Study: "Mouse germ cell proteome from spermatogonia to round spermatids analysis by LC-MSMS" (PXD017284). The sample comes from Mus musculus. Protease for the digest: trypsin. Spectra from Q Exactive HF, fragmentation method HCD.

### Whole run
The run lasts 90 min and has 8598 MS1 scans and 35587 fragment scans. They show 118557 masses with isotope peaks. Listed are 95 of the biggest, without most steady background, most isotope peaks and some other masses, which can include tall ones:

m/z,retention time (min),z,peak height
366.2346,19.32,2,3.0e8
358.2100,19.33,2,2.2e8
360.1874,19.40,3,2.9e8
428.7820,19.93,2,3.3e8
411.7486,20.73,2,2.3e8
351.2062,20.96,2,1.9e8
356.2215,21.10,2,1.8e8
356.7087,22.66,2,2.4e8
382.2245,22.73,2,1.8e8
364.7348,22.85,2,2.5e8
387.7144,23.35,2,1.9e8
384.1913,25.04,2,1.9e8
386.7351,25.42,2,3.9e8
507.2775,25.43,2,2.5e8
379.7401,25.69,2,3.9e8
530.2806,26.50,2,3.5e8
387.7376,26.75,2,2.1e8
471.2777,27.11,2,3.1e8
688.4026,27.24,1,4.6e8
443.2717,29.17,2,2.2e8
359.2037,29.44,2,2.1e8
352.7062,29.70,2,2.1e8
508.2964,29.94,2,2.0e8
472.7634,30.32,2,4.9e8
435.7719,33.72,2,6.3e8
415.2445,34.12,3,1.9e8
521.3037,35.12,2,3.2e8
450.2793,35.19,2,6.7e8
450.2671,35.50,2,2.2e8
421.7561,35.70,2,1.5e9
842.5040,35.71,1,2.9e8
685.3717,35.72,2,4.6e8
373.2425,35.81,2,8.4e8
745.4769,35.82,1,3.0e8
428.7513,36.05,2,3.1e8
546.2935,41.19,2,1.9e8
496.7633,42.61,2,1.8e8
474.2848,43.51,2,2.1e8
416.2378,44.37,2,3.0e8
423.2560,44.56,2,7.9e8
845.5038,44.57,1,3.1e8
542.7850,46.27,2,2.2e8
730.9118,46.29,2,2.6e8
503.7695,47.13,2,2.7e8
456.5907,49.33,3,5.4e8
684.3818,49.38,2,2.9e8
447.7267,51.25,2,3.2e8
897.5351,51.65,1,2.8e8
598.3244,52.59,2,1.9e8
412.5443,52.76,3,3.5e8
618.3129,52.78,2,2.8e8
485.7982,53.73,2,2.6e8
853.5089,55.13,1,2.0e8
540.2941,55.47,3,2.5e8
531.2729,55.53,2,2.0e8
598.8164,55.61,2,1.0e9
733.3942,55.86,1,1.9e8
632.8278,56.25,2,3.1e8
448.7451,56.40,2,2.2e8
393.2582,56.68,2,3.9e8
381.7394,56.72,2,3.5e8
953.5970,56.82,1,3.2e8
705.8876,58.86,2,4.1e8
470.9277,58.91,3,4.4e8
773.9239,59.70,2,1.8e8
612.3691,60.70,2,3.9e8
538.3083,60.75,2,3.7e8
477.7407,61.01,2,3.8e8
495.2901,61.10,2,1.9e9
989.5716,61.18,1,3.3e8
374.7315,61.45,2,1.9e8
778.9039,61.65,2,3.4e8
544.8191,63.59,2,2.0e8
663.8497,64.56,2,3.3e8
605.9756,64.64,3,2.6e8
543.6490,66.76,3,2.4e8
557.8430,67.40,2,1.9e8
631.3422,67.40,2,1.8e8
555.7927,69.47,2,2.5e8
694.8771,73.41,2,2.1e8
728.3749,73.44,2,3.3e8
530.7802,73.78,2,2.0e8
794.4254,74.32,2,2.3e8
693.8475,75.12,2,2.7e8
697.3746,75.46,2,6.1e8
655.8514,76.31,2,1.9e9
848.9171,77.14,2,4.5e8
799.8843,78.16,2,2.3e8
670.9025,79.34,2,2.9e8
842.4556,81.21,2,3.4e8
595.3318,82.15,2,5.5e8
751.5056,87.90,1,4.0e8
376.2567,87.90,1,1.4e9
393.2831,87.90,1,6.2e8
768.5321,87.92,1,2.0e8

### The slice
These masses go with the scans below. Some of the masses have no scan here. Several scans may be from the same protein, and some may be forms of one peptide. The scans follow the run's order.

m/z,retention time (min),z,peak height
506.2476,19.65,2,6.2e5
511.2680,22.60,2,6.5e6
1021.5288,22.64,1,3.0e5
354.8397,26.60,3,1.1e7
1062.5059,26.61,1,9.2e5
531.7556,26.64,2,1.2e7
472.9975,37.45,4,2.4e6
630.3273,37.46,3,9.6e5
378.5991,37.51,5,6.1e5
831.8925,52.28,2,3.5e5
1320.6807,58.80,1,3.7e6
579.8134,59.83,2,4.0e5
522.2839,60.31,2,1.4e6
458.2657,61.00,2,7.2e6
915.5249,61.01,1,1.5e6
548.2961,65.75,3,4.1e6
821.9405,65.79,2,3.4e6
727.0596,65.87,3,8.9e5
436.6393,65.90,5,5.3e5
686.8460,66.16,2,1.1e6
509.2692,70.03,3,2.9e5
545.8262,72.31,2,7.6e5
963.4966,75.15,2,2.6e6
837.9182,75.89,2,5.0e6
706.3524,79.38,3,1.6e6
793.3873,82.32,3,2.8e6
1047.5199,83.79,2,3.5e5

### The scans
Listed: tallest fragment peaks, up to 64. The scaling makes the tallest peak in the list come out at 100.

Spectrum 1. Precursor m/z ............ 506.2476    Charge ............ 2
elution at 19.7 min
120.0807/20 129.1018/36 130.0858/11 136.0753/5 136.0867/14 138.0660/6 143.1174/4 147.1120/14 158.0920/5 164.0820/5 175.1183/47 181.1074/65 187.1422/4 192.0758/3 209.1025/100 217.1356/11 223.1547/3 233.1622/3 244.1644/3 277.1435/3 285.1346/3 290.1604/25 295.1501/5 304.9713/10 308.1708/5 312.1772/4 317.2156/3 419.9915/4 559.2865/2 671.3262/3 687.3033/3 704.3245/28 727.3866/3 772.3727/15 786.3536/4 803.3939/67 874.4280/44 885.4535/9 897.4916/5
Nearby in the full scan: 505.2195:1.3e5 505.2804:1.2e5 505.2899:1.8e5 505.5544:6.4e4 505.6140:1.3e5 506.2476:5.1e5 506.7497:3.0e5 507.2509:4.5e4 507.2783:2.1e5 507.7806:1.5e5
Peak assignments:
175.1183 → y1
312.1772 → y2
704.3245 → y6
803.3939 → y7
874.4280 → y8
209.1025 → b2
308.1708 → b3
158.0920 → y1-NH3
295.1501 → y2-NH3
687.3033 → y6-NH3
290.1604 → b3-H2O
181.1074 → a2
120.0807 → Imm-F
Likeliest peptide: HAVGGFMHR, probability 99%
Source protein: Inhibin alpha chain (Inha, Q04997)

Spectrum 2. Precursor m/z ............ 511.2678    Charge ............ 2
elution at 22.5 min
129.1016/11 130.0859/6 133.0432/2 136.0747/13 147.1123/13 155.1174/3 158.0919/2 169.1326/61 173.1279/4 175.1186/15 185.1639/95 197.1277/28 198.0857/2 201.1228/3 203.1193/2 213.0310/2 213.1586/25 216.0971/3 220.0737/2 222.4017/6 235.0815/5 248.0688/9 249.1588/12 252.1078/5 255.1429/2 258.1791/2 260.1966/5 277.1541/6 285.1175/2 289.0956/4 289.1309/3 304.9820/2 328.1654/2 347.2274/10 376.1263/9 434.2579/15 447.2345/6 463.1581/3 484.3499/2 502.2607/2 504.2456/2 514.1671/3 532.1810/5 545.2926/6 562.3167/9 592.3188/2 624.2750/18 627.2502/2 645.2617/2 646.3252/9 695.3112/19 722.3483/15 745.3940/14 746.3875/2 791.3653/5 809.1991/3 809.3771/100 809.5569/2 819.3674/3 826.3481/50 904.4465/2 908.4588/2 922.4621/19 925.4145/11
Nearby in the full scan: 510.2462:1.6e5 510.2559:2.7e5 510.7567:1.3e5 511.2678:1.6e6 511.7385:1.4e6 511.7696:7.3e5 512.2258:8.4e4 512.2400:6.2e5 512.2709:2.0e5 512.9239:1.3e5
Peak assignments:
147.1123 → y1
260.1966 → y2
347.2274 → y3
434.2579 → y4
562.3167 → y5
722.3483 → y6
809.3771 → y7
922.4621 → y8
213.1586 → b2
129.1016 → y1-H2O
130.0859 → y1-NH3
545.2926 → y5-NH3
791.3653 → y7-H2O
904.4465 → y8-H2O
185.1639 → a2
502.2607 → prec-H2O++
173.1279 → int. LS-CO
198.0857 → int. QS-H2O
201.1228 → int. LS
216.0971 → int. QS
220.0737 → int. SC[Carbamidomethyl]-CO
248.0688 → int. SC[Carbamidomethyl]
289.0956 → int. C[Carbamidomethyl]Q
376.1263 → int. SC[Carbamidomethyl]Q
463.1581 → int. SC[Carbamidomethyl]QS
133.0432 → Imm-C(cam)
Likeliest peptide: VLSC[Carbamidomethyl]QSSLK, probability 99%
Source protein: Sal-like protein 4 (Sall4, Q8BX22)

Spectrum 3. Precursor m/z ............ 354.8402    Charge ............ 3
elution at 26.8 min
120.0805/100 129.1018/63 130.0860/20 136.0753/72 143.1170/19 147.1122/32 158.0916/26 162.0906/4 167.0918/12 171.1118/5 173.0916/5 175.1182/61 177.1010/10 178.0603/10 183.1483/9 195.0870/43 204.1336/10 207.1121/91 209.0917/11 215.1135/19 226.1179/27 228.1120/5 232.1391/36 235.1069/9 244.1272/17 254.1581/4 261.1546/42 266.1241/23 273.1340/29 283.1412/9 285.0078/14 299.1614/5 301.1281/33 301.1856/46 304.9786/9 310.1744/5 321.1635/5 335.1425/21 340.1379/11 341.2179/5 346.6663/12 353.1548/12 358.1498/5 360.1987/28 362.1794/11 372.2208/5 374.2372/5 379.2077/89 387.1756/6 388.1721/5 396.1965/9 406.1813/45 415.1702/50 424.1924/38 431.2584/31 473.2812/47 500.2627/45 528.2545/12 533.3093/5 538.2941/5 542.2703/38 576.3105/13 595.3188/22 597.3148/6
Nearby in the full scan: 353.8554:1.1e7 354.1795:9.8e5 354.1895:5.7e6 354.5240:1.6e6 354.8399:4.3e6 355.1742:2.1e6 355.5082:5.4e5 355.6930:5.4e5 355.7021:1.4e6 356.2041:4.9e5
Peak assignments:
175.1182 → y1
232.1391 → y2
379.2077 → y3
542.2703 → y4
195.0870 → b2
266.1241 → b3
353.1548 → b4
424.1924 → b5
158.0916 → y1-NH3
215.1135 → y2-NH3
362.1794 → y3-NH3
335.1425 → b4-H2O
406.1813 → b5-H2O
167.0918 → a2
396.1965 → a5
120.0805 → Imm-F
136.0753 → Imm-Y
Likeliest peptide: GHASAPYFGR, probability 99%
Source protein: NADH dehydrogenase [ubiquinone] 1 alpha subcomplex assembly factor 2 (Ndufaf2, Q59J78)
Likely interfering peptide: HYGGLTGLNK/3 at m/z 353.86, with y1 147.1122, y2 261.1546, b2 301.1281, b3 358.1498, y3 374.2372, b4 415.1702, y4 431.2584, b5 528.2545

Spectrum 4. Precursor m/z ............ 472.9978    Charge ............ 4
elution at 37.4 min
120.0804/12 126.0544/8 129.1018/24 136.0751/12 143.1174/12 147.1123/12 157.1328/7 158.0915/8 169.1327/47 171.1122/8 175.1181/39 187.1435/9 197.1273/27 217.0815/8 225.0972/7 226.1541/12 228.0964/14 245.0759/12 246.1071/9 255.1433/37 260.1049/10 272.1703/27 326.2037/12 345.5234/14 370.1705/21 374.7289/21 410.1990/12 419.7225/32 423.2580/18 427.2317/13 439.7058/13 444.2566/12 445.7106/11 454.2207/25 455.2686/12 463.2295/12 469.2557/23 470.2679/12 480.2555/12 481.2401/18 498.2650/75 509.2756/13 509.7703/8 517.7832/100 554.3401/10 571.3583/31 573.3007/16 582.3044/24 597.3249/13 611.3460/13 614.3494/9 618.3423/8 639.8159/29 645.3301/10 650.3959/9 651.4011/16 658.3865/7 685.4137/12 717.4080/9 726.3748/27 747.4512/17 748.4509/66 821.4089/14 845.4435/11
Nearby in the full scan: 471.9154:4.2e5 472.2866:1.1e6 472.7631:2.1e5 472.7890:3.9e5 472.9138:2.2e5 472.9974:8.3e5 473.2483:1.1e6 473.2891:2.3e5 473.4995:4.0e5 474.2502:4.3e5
Peak assignments:
175.1181 → y1
272.1703 → y2
614.3494 → y4
419.7225 → y6++
469.2557 → y7++
517.7832 → y8++
345.5234 → y8+++
582.3044 → y9++
639.8159 → y10++
226.1541 → b2
427.2317 → b4
498.2650 → b5
611.3460 → b6
726.3748 → b7
158.0915 → y1-NH3
255.1433 → y2-NH3
597.3249 → y4-NH3
821.4089 → y6-NH3
509.2756 → y8-NH3++
573.3007 → y9-H2O++
410.1990 → b4-NH3
480.2555 → b5-H2O
481.2401 → b5-NH3
470.2679 → a5
169.1327 → int. PV-CO
197.1273 → int. PV
217.0815 → int. DE-CO
225.0972 → int. SH
245.0759 → int. DE
370.1705 → int. PSNA
Likeliest peptide: KPSNALDEPVSHWRPR, probability 99%
Source protein: Lipid scramblase CLPTM1L (Clptm1l, Q8BXA5)

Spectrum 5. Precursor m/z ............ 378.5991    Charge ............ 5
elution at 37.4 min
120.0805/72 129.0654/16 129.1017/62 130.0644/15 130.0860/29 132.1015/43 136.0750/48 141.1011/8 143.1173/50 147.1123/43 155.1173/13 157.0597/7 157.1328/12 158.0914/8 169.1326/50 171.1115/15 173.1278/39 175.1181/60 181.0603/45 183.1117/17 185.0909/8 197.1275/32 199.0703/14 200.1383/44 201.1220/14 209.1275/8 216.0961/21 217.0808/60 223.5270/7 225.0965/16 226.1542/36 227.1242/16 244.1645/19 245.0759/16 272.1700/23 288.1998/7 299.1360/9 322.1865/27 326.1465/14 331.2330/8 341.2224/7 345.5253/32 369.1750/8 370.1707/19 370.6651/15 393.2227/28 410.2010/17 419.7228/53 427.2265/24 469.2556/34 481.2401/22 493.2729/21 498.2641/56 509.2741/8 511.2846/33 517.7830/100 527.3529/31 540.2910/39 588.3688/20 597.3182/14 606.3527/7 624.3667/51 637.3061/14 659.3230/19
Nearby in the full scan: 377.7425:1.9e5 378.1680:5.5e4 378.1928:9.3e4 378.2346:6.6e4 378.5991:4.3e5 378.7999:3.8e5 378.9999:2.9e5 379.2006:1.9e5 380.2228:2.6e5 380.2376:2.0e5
Same neutral mass as scan 4, in a different charge state and at about the same time. Shared peaks include scan 4's b4, b5, y1, y2, y6++, y7++, y8++ and y8+++.
Peak assignments:
175.1181 → y1
272.1700 → y2
419.7228 → y6++
469.2556 → y7++
517.7830 → y8++
345.5253 → y8+++
226.1542 → b2
427.2265 → b4
498.2641 → b5
158.0914 → y1-NH3
597.3182 → y4-NH3
509.2741 → y8-NH3++
209.1275 → b2-NH3
410.2010 → b4-NH3
481.2401 → b5-NH3
299.1360 → int. PSN
370.1707 → int. PSNA
Likeliest peptide: KPSNALDEPVSHWRPR, probability 99%
Source protein: Lipid scramblase CLPTM1L (Clptm1l, Q8BXA5)

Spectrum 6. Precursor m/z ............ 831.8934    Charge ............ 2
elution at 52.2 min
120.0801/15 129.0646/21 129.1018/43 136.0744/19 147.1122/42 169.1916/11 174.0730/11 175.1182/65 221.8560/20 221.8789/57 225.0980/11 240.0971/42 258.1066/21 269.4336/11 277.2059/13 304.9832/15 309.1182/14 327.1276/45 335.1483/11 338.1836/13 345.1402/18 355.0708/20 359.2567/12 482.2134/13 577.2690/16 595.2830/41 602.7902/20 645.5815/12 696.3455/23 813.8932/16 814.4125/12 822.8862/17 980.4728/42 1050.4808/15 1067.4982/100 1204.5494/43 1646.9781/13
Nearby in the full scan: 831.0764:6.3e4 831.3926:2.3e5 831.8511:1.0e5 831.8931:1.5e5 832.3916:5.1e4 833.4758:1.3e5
Peak assignments:
175.1182 → y1
335.1483 → y2
482.2134 → y3
696.3455 → y5
980.4728 → y7
1204.5494 → y9
602.7902 → y9++
258.1066 → b2
345.1402 → b3
595.2830 → b5
1067.4982 → b9
240.0971 → b2-H2O
327.1276 → b3-H2O
577.2690 → b5-H2O
1050.4808 → b9-NH3
822.8862 → prec-NH3++
225.0980 → int. HS
338.1836 → int. SLH
120.0801 → Imm-F
Likeliest peptide: EQSLHSFHTLFC[Carbamidomethyl]R with an M+1 precursor, probability 99%
Source protein: Histone-lysine N-methyltransferase EZH2 (Ezh2, Q61188) (or a close relative)

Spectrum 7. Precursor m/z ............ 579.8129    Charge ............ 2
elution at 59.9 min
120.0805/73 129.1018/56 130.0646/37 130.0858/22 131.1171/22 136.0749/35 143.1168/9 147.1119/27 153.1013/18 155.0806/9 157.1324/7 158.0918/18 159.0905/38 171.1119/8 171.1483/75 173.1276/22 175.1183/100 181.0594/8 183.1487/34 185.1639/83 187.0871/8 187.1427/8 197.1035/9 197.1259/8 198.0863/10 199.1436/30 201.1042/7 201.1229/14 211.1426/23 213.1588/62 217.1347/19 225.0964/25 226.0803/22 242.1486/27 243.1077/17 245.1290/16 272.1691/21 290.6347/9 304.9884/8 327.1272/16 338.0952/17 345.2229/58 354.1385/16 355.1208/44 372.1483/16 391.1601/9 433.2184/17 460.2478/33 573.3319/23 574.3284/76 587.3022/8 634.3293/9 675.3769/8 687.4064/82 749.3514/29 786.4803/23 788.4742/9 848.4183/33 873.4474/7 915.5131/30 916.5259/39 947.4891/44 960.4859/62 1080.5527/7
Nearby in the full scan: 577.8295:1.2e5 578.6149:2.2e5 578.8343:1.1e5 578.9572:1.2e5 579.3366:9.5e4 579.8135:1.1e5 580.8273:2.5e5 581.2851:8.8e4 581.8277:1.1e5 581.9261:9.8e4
Peak assignments:
175.1183 → y1
345.2229 → y3
460.2478 → y4
573.3319 → y5
873.4474 → y7
960.4859 → y8
199.1436 → b2
158.0918 → y1-NH3
171.1483 → a2
159.0905 → Imm-W
Likeliest peptide: VVSWNIN[Deamidated]GIR, probability 99%
Source protein: DNA-(apurinic or apyrimidinic site) endonuclease 2 (Apex2, Q68G58)

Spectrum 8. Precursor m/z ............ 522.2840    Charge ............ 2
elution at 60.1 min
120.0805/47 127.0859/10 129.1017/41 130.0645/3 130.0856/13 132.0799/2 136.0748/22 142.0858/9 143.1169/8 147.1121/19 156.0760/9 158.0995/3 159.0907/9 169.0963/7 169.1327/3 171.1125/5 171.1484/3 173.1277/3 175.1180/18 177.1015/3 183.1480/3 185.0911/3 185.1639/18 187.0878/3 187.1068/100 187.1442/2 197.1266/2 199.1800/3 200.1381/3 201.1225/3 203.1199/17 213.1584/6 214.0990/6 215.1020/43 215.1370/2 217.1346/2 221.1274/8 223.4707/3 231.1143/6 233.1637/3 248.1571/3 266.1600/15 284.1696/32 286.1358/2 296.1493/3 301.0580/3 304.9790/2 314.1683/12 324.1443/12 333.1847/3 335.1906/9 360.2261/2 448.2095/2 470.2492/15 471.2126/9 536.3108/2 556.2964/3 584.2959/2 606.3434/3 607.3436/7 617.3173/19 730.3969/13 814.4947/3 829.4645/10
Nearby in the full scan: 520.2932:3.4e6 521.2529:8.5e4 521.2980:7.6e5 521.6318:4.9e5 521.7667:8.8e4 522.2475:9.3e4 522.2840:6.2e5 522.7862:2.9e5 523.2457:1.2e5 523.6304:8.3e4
Peak assignments:
147.1121 → y1
284.1696 → y2
470.2492 → y3
617.3173 → y4
730.3969 → y5
829.4645 → y6
215.1020 → b2
314.1683 → b3
129.1017 → y1-H2O
130.0856 → y1-NH3
266.1600 → y2-H2O
187.1068 → a2
185.1639 → int. VI-CO
213.1584 → int. VI
296.1493 → int. WH-CO
324.1443 → int. WH
360.2261 → int. VIF
471.2126 → int. FWH
584.2959 → int. IFWH
120.0805 → Imm-F
159.0907 → Imm-W
Likeliest peptide: DVVIFWHK, probability 99%
Source protein: Germinal-center associated nuclear protein (Mcm3ap, Q9WUU9)

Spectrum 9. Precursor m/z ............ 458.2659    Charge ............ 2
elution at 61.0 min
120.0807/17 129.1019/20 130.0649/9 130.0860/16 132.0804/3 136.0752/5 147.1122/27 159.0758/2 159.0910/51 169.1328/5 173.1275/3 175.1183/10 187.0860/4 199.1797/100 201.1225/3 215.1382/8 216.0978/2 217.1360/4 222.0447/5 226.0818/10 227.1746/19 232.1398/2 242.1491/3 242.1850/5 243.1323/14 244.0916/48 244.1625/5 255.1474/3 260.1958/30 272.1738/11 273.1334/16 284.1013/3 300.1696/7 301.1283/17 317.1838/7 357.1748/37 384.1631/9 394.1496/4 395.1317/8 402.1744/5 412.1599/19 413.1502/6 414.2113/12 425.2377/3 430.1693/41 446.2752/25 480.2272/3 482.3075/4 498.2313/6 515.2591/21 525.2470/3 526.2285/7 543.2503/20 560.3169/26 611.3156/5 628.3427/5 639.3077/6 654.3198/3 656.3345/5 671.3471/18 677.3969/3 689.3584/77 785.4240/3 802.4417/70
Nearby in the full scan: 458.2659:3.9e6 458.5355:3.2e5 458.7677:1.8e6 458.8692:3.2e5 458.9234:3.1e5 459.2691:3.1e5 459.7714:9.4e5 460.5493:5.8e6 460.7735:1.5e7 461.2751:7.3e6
Peak assignments:
147.1122 → y1
260.1958 → y2
446.2752 → y3
560.3169 → y4
689.3584 → y5
802.4417 → y6
227.1746 → b2
656.3345 → b5
129.1019 → y1-H2O
130.0860 → y1-NH3
242.1850 → y2-H2O
671.3471 → y5-H2O
639.3077 → b5-NH3
199.1797 → a2
628.3427 → a5
215.1382 → int. LE-CO
216.0978 → int. EN-CO
226.0818 → int. EN-H2O
243.1323 → int. LE
244.0916 → int. EN
272.1738 → int. WL-CO
273.1334 → int. NW-CO
300.1696 → int. WL
301.1283 → int. NW
357.1748 → int. LEN
412.1599 → int. ENW-H2O
414.2113 → int. NWL
430.1693 → int. ENW
543.2503 → int. LENW
159.0910 → Imm-W
Likeliest peptide: ILENWLK, probability 99%
Source protein: Germinal-center associated nuclear protein (Mcm3ap, Q9WUU9)

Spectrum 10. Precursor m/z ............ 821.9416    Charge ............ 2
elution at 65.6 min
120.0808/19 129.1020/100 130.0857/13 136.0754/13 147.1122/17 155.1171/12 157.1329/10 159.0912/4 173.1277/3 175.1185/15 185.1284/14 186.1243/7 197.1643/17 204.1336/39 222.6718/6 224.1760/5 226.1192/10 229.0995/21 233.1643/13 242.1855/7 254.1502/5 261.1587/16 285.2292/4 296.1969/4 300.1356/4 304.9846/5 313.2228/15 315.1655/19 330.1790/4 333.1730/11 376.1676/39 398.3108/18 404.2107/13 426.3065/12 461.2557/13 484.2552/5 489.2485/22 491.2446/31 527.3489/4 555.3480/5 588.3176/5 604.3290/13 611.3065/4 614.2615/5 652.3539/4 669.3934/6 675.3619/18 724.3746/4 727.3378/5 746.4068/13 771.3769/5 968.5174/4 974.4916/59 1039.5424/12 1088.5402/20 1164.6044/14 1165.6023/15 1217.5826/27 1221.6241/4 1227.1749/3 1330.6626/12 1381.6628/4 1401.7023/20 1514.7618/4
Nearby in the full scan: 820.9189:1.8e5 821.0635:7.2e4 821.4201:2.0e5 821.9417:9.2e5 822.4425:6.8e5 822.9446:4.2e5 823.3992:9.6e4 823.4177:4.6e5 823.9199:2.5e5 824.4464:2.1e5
Peak assignments:
147.1122 → y1
204.1336 → y2
333.1730 → y3
404.2107 → y4
491.2446 → y5
604.3290 → y6
675.3619 → y7
746.4068 → y8
974.4916 → y10
1088.5402 → y11
1217.5826 → y12
1330.6626 → y13
1401.7023 → y14
1514.7618 → y15
242.1855 → b2
313.2228 → b3
426.3065 → b4
555.3480 → b5
669.3934 → b6
968.5174 → b9
1039.5424 → b10
129.1020 → y1-H2O
130.0857 → y1-NH3
186.1243 → y2-H2O
315.1655 → y3-H2O
224.1760 → b2-H2O
296.1969 → b3-NH3
652.3539 → b6-NH3
285.2292 → a3
398.3108 → a4
157.1329 → int. LA-CO
185.1284 → int. LA
229.0995 → int. PM
300.1356 → int. PMA
484.2552 → int. PMAAL
Likeliest peptide: KLAIENPMAALSAEGK, probability 99%
Source protein: Sal-like protein 4 (Sall4, Q8BX22)

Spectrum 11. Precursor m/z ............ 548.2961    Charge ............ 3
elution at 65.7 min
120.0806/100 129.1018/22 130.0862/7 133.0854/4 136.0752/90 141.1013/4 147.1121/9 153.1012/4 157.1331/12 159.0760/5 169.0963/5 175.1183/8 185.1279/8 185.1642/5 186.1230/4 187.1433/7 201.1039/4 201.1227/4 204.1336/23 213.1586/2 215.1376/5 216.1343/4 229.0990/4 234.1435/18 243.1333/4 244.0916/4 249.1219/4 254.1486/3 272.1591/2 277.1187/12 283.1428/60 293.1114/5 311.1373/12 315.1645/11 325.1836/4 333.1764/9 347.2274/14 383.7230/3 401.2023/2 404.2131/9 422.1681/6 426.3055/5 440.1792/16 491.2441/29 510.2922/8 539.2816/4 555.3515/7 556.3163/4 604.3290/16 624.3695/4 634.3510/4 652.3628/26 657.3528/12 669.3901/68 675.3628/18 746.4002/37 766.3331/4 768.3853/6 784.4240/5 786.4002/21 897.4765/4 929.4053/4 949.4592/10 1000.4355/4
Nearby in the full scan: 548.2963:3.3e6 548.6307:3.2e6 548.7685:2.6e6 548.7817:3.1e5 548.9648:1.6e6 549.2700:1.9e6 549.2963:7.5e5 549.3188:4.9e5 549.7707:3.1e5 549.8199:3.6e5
Same neutral mass as scan 10, in a different charge state and at about the same time. Shared peaks include that scan's y1, y2, y3, y4, y5, y6, y7 and y8.
Peak assignments:
147.1121 → y1
204.1336 → y2
333.1764 → y3
404.2131 → y4
491.2441 → y5
604.3290 → y6
675.3628 → y7
746.4002 → y8
426.3055 → b4
555.3515 → b5
669.3901 → b6
383.7230 → b7++
897.4765 → b8
129.1018 → y1-H2O
130.0862 → y1-NH3
186.1230 → y2-H2O
315.1645 → y3-H2O
657.3528 → y7-H2O
652.3628 → b6-NH3
254.1486 → int. ALS-H2O
272.1591 → int. ALS
401.2023 → int. LSAE
Likeliest peptide: KLAIENPMAALSAEGK, probability 99%
Source protein: Sal-like protein 4 (Sall4, Q8BX22)
Likely interfering peptide: FYEFYLSK/2 at m/z 548.77, with y2 234.1435, b2 311.1373, y3 347.2274, b3 440.1792, y4 510.2922, y6 786.4002, y7 949.4592

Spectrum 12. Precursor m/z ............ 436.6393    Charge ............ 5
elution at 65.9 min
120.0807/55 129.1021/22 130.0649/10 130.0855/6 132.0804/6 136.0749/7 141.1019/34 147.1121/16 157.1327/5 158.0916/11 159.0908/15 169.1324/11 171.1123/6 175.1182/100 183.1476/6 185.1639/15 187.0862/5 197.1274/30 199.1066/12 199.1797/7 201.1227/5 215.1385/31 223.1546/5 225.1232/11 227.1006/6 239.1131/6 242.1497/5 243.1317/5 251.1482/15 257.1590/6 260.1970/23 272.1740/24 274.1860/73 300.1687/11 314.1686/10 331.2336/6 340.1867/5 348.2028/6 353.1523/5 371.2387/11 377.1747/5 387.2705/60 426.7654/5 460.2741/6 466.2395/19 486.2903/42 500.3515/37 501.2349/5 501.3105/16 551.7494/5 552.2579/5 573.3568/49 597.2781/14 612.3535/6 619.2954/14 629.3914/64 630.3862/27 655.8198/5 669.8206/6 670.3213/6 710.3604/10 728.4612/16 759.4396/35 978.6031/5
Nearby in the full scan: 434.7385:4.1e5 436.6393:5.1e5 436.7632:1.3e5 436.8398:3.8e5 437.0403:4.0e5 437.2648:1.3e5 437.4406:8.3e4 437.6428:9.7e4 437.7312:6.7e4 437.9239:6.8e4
Peak assignments:
175.1182 → y1
274.1860 → y2
387.2705 → y3
500.3515 → y4
629.3914 → y5
728.4612 → y6
978.6031 → y8
199.1066 → b2
551.7494 → b11++
669.8206 → b13++
158.0916 → y1-NH3
257.1590 → y2-NH3
171.1123 → a2
348.2028 → int. PLH
670.3213 → b13++ M+1
Likeliest peptide: TPLHMAAADGHVHIVELLVR, probability 99%
Source protein: GA-binding protein subunit beta-2 (Gabpb2, P81069)

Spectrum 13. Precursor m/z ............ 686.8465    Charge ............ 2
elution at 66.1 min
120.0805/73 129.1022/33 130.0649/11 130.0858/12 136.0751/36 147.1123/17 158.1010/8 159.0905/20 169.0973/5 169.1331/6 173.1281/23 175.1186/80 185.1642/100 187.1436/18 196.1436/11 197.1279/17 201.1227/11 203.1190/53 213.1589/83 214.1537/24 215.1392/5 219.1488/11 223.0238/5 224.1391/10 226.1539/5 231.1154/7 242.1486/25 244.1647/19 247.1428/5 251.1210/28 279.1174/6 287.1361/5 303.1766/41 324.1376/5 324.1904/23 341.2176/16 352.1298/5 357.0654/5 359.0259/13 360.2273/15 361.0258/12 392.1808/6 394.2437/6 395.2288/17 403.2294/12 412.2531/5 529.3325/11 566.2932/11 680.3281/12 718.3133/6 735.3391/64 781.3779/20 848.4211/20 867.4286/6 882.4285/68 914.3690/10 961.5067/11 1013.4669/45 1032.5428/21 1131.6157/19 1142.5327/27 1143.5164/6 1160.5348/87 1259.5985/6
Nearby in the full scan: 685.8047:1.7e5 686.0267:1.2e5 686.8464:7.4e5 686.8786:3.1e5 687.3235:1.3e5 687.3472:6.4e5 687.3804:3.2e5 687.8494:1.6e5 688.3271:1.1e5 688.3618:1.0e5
Peak assignments:
175.1186 → y1
403.2294 → y3
566.2932 → y4
680.3281 → y5
781.3779 → y6
882.4285 → y7
1013.4669 → y8
1160.5348 → y9
1259.5985 → y10
213.1589 → b2
360.2273 → b3
1142.5327 → y9-H2O
1143.5164 → y9-NH3
185.1642 → a2
219.1488 → int. VF-CO
247.1428 → int. VF
251.1210 → int. FM-CO
279.1174 → int. FM
392.1808 → int. YID
120.0805 → Imm-F
136.0751 → Imm-Y
Likeliest peptide: IVFMTTNYIDR, probability 99%
Source protein: Mitochondrial chaperone BCS1 (Bcs1l, Q9CZP5)
Likely interfering peptide: QLVALIPYGDQR/2 at m/z 686.88, with b2 242.1486, y2 303.1766, b3 341.2176, b4 412.2531, y6 735.3391, y7 848.4211, y8 961.5067, y9 1032.5428, y10 1131.6157

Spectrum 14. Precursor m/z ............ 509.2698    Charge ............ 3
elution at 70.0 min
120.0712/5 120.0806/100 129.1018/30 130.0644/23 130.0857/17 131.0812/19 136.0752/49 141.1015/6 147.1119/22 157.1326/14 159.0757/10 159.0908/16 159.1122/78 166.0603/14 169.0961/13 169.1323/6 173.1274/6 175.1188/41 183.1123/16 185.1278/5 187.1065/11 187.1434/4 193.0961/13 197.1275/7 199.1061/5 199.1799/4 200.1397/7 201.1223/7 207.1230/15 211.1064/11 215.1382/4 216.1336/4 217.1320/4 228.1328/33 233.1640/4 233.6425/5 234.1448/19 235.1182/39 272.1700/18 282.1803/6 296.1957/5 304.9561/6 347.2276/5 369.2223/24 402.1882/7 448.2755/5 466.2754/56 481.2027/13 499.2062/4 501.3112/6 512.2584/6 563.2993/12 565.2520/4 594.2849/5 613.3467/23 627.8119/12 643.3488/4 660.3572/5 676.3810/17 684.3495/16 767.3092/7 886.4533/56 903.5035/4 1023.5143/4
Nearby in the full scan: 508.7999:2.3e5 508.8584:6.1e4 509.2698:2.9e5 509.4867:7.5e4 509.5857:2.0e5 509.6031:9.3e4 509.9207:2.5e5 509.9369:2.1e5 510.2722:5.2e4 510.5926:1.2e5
Peak assignments:
175.1188 → y1
272.1700 → y2
369.2223 → y3
466.2754 → y4
233.6425 → y4++
613.3467 → y5
499.2062 → b6
481.2027 → b6-H2O
594.2849 → b7-H2O
159.0757 → a2
282.1803 → int. PAL
120.0806 → Imm-F
Likeliest peptide: EGGSPALSTLFPPPR, probability 90%
Source protein: Solute carrier family 12 member 9 (Slc12a9, Q99MR3)

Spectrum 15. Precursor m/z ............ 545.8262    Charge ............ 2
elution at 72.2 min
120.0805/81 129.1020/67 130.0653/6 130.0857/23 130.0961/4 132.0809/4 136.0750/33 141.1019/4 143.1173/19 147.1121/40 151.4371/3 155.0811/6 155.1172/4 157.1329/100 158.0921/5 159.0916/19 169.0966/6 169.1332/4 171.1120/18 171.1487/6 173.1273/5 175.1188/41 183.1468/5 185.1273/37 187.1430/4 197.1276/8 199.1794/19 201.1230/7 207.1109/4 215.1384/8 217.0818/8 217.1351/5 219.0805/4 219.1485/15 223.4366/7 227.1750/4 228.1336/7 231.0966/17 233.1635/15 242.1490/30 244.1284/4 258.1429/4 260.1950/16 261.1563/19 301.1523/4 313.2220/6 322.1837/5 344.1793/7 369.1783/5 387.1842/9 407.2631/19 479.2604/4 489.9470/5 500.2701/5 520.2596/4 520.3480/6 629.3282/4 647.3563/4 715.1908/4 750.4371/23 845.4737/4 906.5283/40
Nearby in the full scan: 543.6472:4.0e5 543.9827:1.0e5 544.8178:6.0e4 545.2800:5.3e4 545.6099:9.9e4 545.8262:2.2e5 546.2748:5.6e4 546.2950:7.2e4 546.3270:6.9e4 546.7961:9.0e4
Peak assignments:
147.1121 → y1
260.1950 → y2
407.2631 → y3
520.3480 → y4
750.4371 → y6
906.5283 → y8
185.1273 → b2
242.1490 → b3
129.1020 → y1-H2O
130.0857 → y1-NH3
157.1329 → a2
143.1173 → int. LG-CO
171.1120 → int. LG
173.1273 → int. VT-CO
201.1230 → int. VT
231.0966 → int. TE
233.1635 → int. IF-CO
258.1429 → int. GVT
261.1563 → int. IF
344.1793 → int. TEI
387.1842 → int. GVTE
120.0805 → Imm-F
Likeliest peptide: ALGVTEIFIK, probability 99%
Source protein: Neuroserpin (Serpini1, O35684)

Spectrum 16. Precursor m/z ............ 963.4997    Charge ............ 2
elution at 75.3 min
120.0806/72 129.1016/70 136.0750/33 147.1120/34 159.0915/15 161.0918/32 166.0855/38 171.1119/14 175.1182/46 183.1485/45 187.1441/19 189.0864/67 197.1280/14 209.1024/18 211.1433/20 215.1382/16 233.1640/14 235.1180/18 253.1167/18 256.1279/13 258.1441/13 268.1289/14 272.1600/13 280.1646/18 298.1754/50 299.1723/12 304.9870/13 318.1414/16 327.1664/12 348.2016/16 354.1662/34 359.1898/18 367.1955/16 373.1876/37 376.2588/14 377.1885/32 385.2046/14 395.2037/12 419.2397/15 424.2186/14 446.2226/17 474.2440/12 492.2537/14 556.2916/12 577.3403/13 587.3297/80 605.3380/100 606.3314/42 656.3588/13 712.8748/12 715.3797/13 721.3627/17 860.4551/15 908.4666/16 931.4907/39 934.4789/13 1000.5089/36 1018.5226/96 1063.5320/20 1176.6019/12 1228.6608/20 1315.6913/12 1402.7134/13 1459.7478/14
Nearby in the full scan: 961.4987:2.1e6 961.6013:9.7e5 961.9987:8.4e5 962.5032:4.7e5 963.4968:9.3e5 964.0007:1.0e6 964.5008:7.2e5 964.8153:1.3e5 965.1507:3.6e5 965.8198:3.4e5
Peak assignments:
166.0855 → y1
253.1167 → y2
354.1662 → y3
908.4666 → y9
211.1433 → b2
348.2016 → b3
419.2397 → b4
605.3380 → b6
860.4551 → b9
931.4907 → b10
1018.5226 → b11
1228.6608 → b13
1315.6913 → b14
1402.7134 → b15
1459.7478 → b16
587.3297 → b6-H2O
1000.5089 → b11-H2O
721.3627 → b16-H2O++
183.1485 → a2
577.3403 → a6
161.0918 → int. TS-CO
171.1119 → int. GL
187.1441 → int. LT-CO
189.0864 → int. TS
197.1280 → int. VP
209.1024 → int. HA
215.1382 → int. LT
235.1180 → int. PH
256.1279 → int. PSA
258.1441 → int. ASV
272.1600 → int. GLT
280.1646 → int. SPL-H2O
298.1754 → int. SPL
327.1664 → int. PSAA
359.1898 → int. SGLT
385.2046 → int. SPLS
395.2037 → int. HASV
492.2537 → int. PHASV
120.0806 → Imm-F
Likeliest peptide: LPHASVPSAASPLSSGLTSF, probability 99%
Source protein: Sal-like protein 4 (Sall4, Q8BX22)

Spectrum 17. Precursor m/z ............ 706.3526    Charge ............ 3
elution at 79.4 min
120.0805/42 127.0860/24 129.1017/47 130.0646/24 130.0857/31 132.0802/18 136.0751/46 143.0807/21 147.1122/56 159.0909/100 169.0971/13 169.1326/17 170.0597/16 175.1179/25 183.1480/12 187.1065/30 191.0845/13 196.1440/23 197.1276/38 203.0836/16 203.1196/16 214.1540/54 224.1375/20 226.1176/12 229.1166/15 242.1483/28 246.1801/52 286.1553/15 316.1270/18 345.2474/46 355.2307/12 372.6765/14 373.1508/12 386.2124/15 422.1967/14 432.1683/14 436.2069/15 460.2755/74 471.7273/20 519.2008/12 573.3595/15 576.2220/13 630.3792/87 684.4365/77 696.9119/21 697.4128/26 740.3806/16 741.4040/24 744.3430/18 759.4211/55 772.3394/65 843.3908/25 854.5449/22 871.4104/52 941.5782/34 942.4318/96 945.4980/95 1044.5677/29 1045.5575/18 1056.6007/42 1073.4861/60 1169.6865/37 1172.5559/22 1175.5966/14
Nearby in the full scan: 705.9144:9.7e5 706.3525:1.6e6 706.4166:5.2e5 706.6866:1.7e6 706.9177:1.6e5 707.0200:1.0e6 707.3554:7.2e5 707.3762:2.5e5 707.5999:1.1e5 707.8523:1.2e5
Peak assignments:
147.1122 → y1
246.1801 → y2
345.2474 → y3
460.2755 → y4
573.3595 → y5
630.3792 → y6
759.4211 → y7
945.4980 → y8
1044.5677 → y9
1175.5966 → y10
432.1683 → b3
519.2008 → b4
576.2220 → b5
772.3394 → b7
871.4104 → b8
436.2069 → b8++
471.7273 → b9++
1073.4861 → b10
1172.5559 → b11
744.3430 → b13++
129.1017 → y1-H2O
130.0857 → y1-NH3
741.4040 → y7-H2O
169.1326 → int. PV-CO
197.1276 → int. PV
203.0836 → int. AM
229.1166 → int. LN[Deamidated]
286.1553 → int. VW
316.1270 → int. WE
373.1508 → int. WEG
136.0751 → Imm-Y
159.0909 → Imm-W
Likeliest peptide: YMHSGPVVAMVWEGLN[Deamidated]VVK, probability 99%
Source protein: Nucleoside diphosphate kinase A (Nme1, P15532)

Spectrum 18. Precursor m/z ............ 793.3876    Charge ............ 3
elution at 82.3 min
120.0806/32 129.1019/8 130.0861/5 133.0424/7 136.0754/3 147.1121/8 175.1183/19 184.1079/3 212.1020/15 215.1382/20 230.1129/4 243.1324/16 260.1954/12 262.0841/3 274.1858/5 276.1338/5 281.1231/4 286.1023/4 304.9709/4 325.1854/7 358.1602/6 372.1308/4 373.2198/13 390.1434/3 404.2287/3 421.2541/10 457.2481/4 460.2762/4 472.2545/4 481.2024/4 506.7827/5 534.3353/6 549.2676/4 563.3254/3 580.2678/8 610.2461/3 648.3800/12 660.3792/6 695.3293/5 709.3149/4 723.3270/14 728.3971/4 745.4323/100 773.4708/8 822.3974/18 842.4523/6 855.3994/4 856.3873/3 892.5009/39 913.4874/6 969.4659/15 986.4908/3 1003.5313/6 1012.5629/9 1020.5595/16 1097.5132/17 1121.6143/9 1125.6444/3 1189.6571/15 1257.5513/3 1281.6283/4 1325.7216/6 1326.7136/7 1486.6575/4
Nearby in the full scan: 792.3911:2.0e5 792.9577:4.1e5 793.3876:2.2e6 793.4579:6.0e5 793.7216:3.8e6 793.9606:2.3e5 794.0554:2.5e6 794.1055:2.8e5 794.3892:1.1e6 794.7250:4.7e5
Peak assignments:
175.1183 → y1
274.1858 → y2
421.2541 → y3
534.3353 → y4
648.3800 → y5
745.4323 → y6
373.2198 → y6++
892.5009 → y7
1020.5595 → y8
1121.6143 → y9
1281.6283 → y10
243.1324 → b2
358.1602 → b3
723.3270 → b6
822.3974 → b7
969.4659 → b8
1097.5132 → b9
549.2676 → b9++
1257.5513 → b10
1486.6575 → b12
404.2287 → y3-NH3
1003.5313 → y8-NH3
215.1382 → a2
695.3293 → a6
184.1079 → int. PN-CO
212.1020 → int. PN
230.1129 → int. TQ
262.0841 → int. C[Carbamidomethyl]T
276.1338 → int. FQ
325.1854 → int. PNI
372.1308 → int. QC[Carbamidomethyl]T-H2O
390.1434 → int. QC[Carbamidomethyl]T
472.2545 → int. FPNI
481.2024 → int. DLDH
120.0806 → Imm-F
133.0424 → Imm-C(cam)
Likeliest peptide: LEDLDHVFQC[Carbamidomethyl]TQFPNIFVR, probability 99%
Source protein: Predicted gene 9 (Gm9, Q3UKW5)

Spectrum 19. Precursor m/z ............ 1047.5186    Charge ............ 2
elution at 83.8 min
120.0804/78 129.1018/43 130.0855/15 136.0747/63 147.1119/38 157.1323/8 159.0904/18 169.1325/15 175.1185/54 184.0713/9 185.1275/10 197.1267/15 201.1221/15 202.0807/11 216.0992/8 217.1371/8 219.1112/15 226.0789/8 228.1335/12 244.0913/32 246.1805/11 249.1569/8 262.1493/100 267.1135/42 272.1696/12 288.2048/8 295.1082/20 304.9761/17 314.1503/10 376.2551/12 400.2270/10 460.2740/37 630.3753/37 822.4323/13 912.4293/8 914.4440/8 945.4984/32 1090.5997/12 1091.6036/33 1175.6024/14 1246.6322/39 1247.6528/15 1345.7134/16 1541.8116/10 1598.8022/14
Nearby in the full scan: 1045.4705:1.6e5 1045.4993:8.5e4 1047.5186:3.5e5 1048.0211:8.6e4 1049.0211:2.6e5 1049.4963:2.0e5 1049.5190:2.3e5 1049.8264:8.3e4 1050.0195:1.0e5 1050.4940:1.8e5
Peak assignments:
147.1119 → y1
246.1805 → y2
460.2740 → y4
630.3753 → y6
945.4984 → y8
1175.6024 → y10
1246.6322 → y11
1345.7134 → y12
1541.8116 → y14
295.1082 → b2
129.1018 → y1-H2O
130.0855 → y1-NH3
267.1135 → a2
136.0747 → Imm-Y
159.0904 → Imm-W
Likeliest peptide: YMNSGPVVAMVWEGLN[Deamidated]VVK, probability 95%
Source protein: a variant or close relative of Nucleoside diphosphate kinase A (Nme1, P15532)

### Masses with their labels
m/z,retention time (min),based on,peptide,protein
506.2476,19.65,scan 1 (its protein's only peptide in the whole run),HAVGGFMHR,Inha (rests on one peptide)
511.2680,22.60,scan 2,VLSC[Carbamidomethyl]QSSLK,Sall4
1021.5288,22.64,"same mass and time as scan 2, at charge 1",VLSC[Carbamidomethyl]QSSLK,Sall4
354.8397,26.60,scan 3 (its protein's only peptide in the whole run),GHASAPYFGR,Ndufaf2 (rests on one peptide)
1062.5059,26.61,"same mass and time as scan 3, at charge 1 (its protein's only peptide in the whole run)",GHASAPYFGR,Ndufaf2 (rests on one peptide)
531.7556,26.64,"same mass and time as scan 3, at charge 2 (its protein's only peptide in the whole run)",GHASAPYFGR,Ndufaf2 (rests on one peptide)
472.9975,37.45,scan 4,KPSNALDEPVSHWRPR,Clptm1l
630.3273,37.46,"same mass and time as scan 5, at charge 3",KPSNALDEPVSHWRPR,Clptm1l
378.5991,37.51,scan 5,KPSNALDEPVSHWRPR,Clptm1l
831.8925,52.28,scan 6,EQSLHSFHTLFC[Carbamidomethyl]R with an M+1 precursor,Ezh2 (or a close relative)
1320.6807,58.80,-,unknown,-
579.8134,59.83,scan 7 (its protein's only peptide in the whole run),VVSWNIN[Deamidated]GIR,Apex2 (rests on one peptide)
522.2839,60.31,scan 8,DVVIFWHK,Mcm3ap
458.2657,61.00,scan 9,ILENWLK,Mcm3ap
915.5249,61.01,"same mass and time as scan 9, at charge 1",ILENWLK,Mcm3ap
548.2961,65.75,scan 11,KLAIENPMAALSAEGK,Sall4
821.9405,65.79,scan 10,KLAIENPMAALSAEGK,Sall4
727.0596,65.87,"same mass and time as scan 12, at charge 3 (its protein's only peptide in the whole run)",TPLHMAAADGHVHIVELLVR,Gabpb2 (rests on one peptide)
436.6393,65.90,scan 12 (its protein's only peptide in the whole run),TPLHMAAADGHVHIVELLVR,Gabpb2 (rests on one peptide)
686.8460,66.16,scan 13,IVFMTTNYIDR,Bcs1l
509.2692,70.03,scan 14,EGGSPALSTLFPPPR,Slc12a9
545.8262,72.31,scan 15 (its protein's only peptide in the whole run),ALGVTEIFIK,Serpini1 (rests on one peptide)
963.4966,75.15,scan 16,LPHASVPSAASPLSSGLTSF,Sall4
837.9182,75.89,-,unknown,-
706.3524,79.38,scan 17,YMHSGPVVAMVWEGLN[Deamidated]VVK,Nme1
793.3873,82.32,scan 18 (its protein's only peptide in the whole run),LEDLDHVFQC[Carbamidomethyl]TQFPNIFVR,Gm9 (rests on one peptide)
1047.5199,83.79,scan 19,YMNSGPVVAMVWEGLN[Deamidated]VVK,a variant or close relative of Nme1

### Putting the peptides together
- Scans 2, 10, 11 and 16: 3 peptides of Sal-like protein 4 (Sall4, Q8BX22). These scans cover residues 295-314, 581-589 and 942-957 of its 1067 residues.
- Scans 8 and 9: 2 peptides of Germinal-center associated nuclear protein (Mcm3ap, Q9WUU9). These scans cover residues 491-498 and 1372-1378 of its 1971 residues.
- Scans 17 and 19: 2 peptides of Nucleoside diphosphate kinase A (Nme1, P15532) or of its close relatives.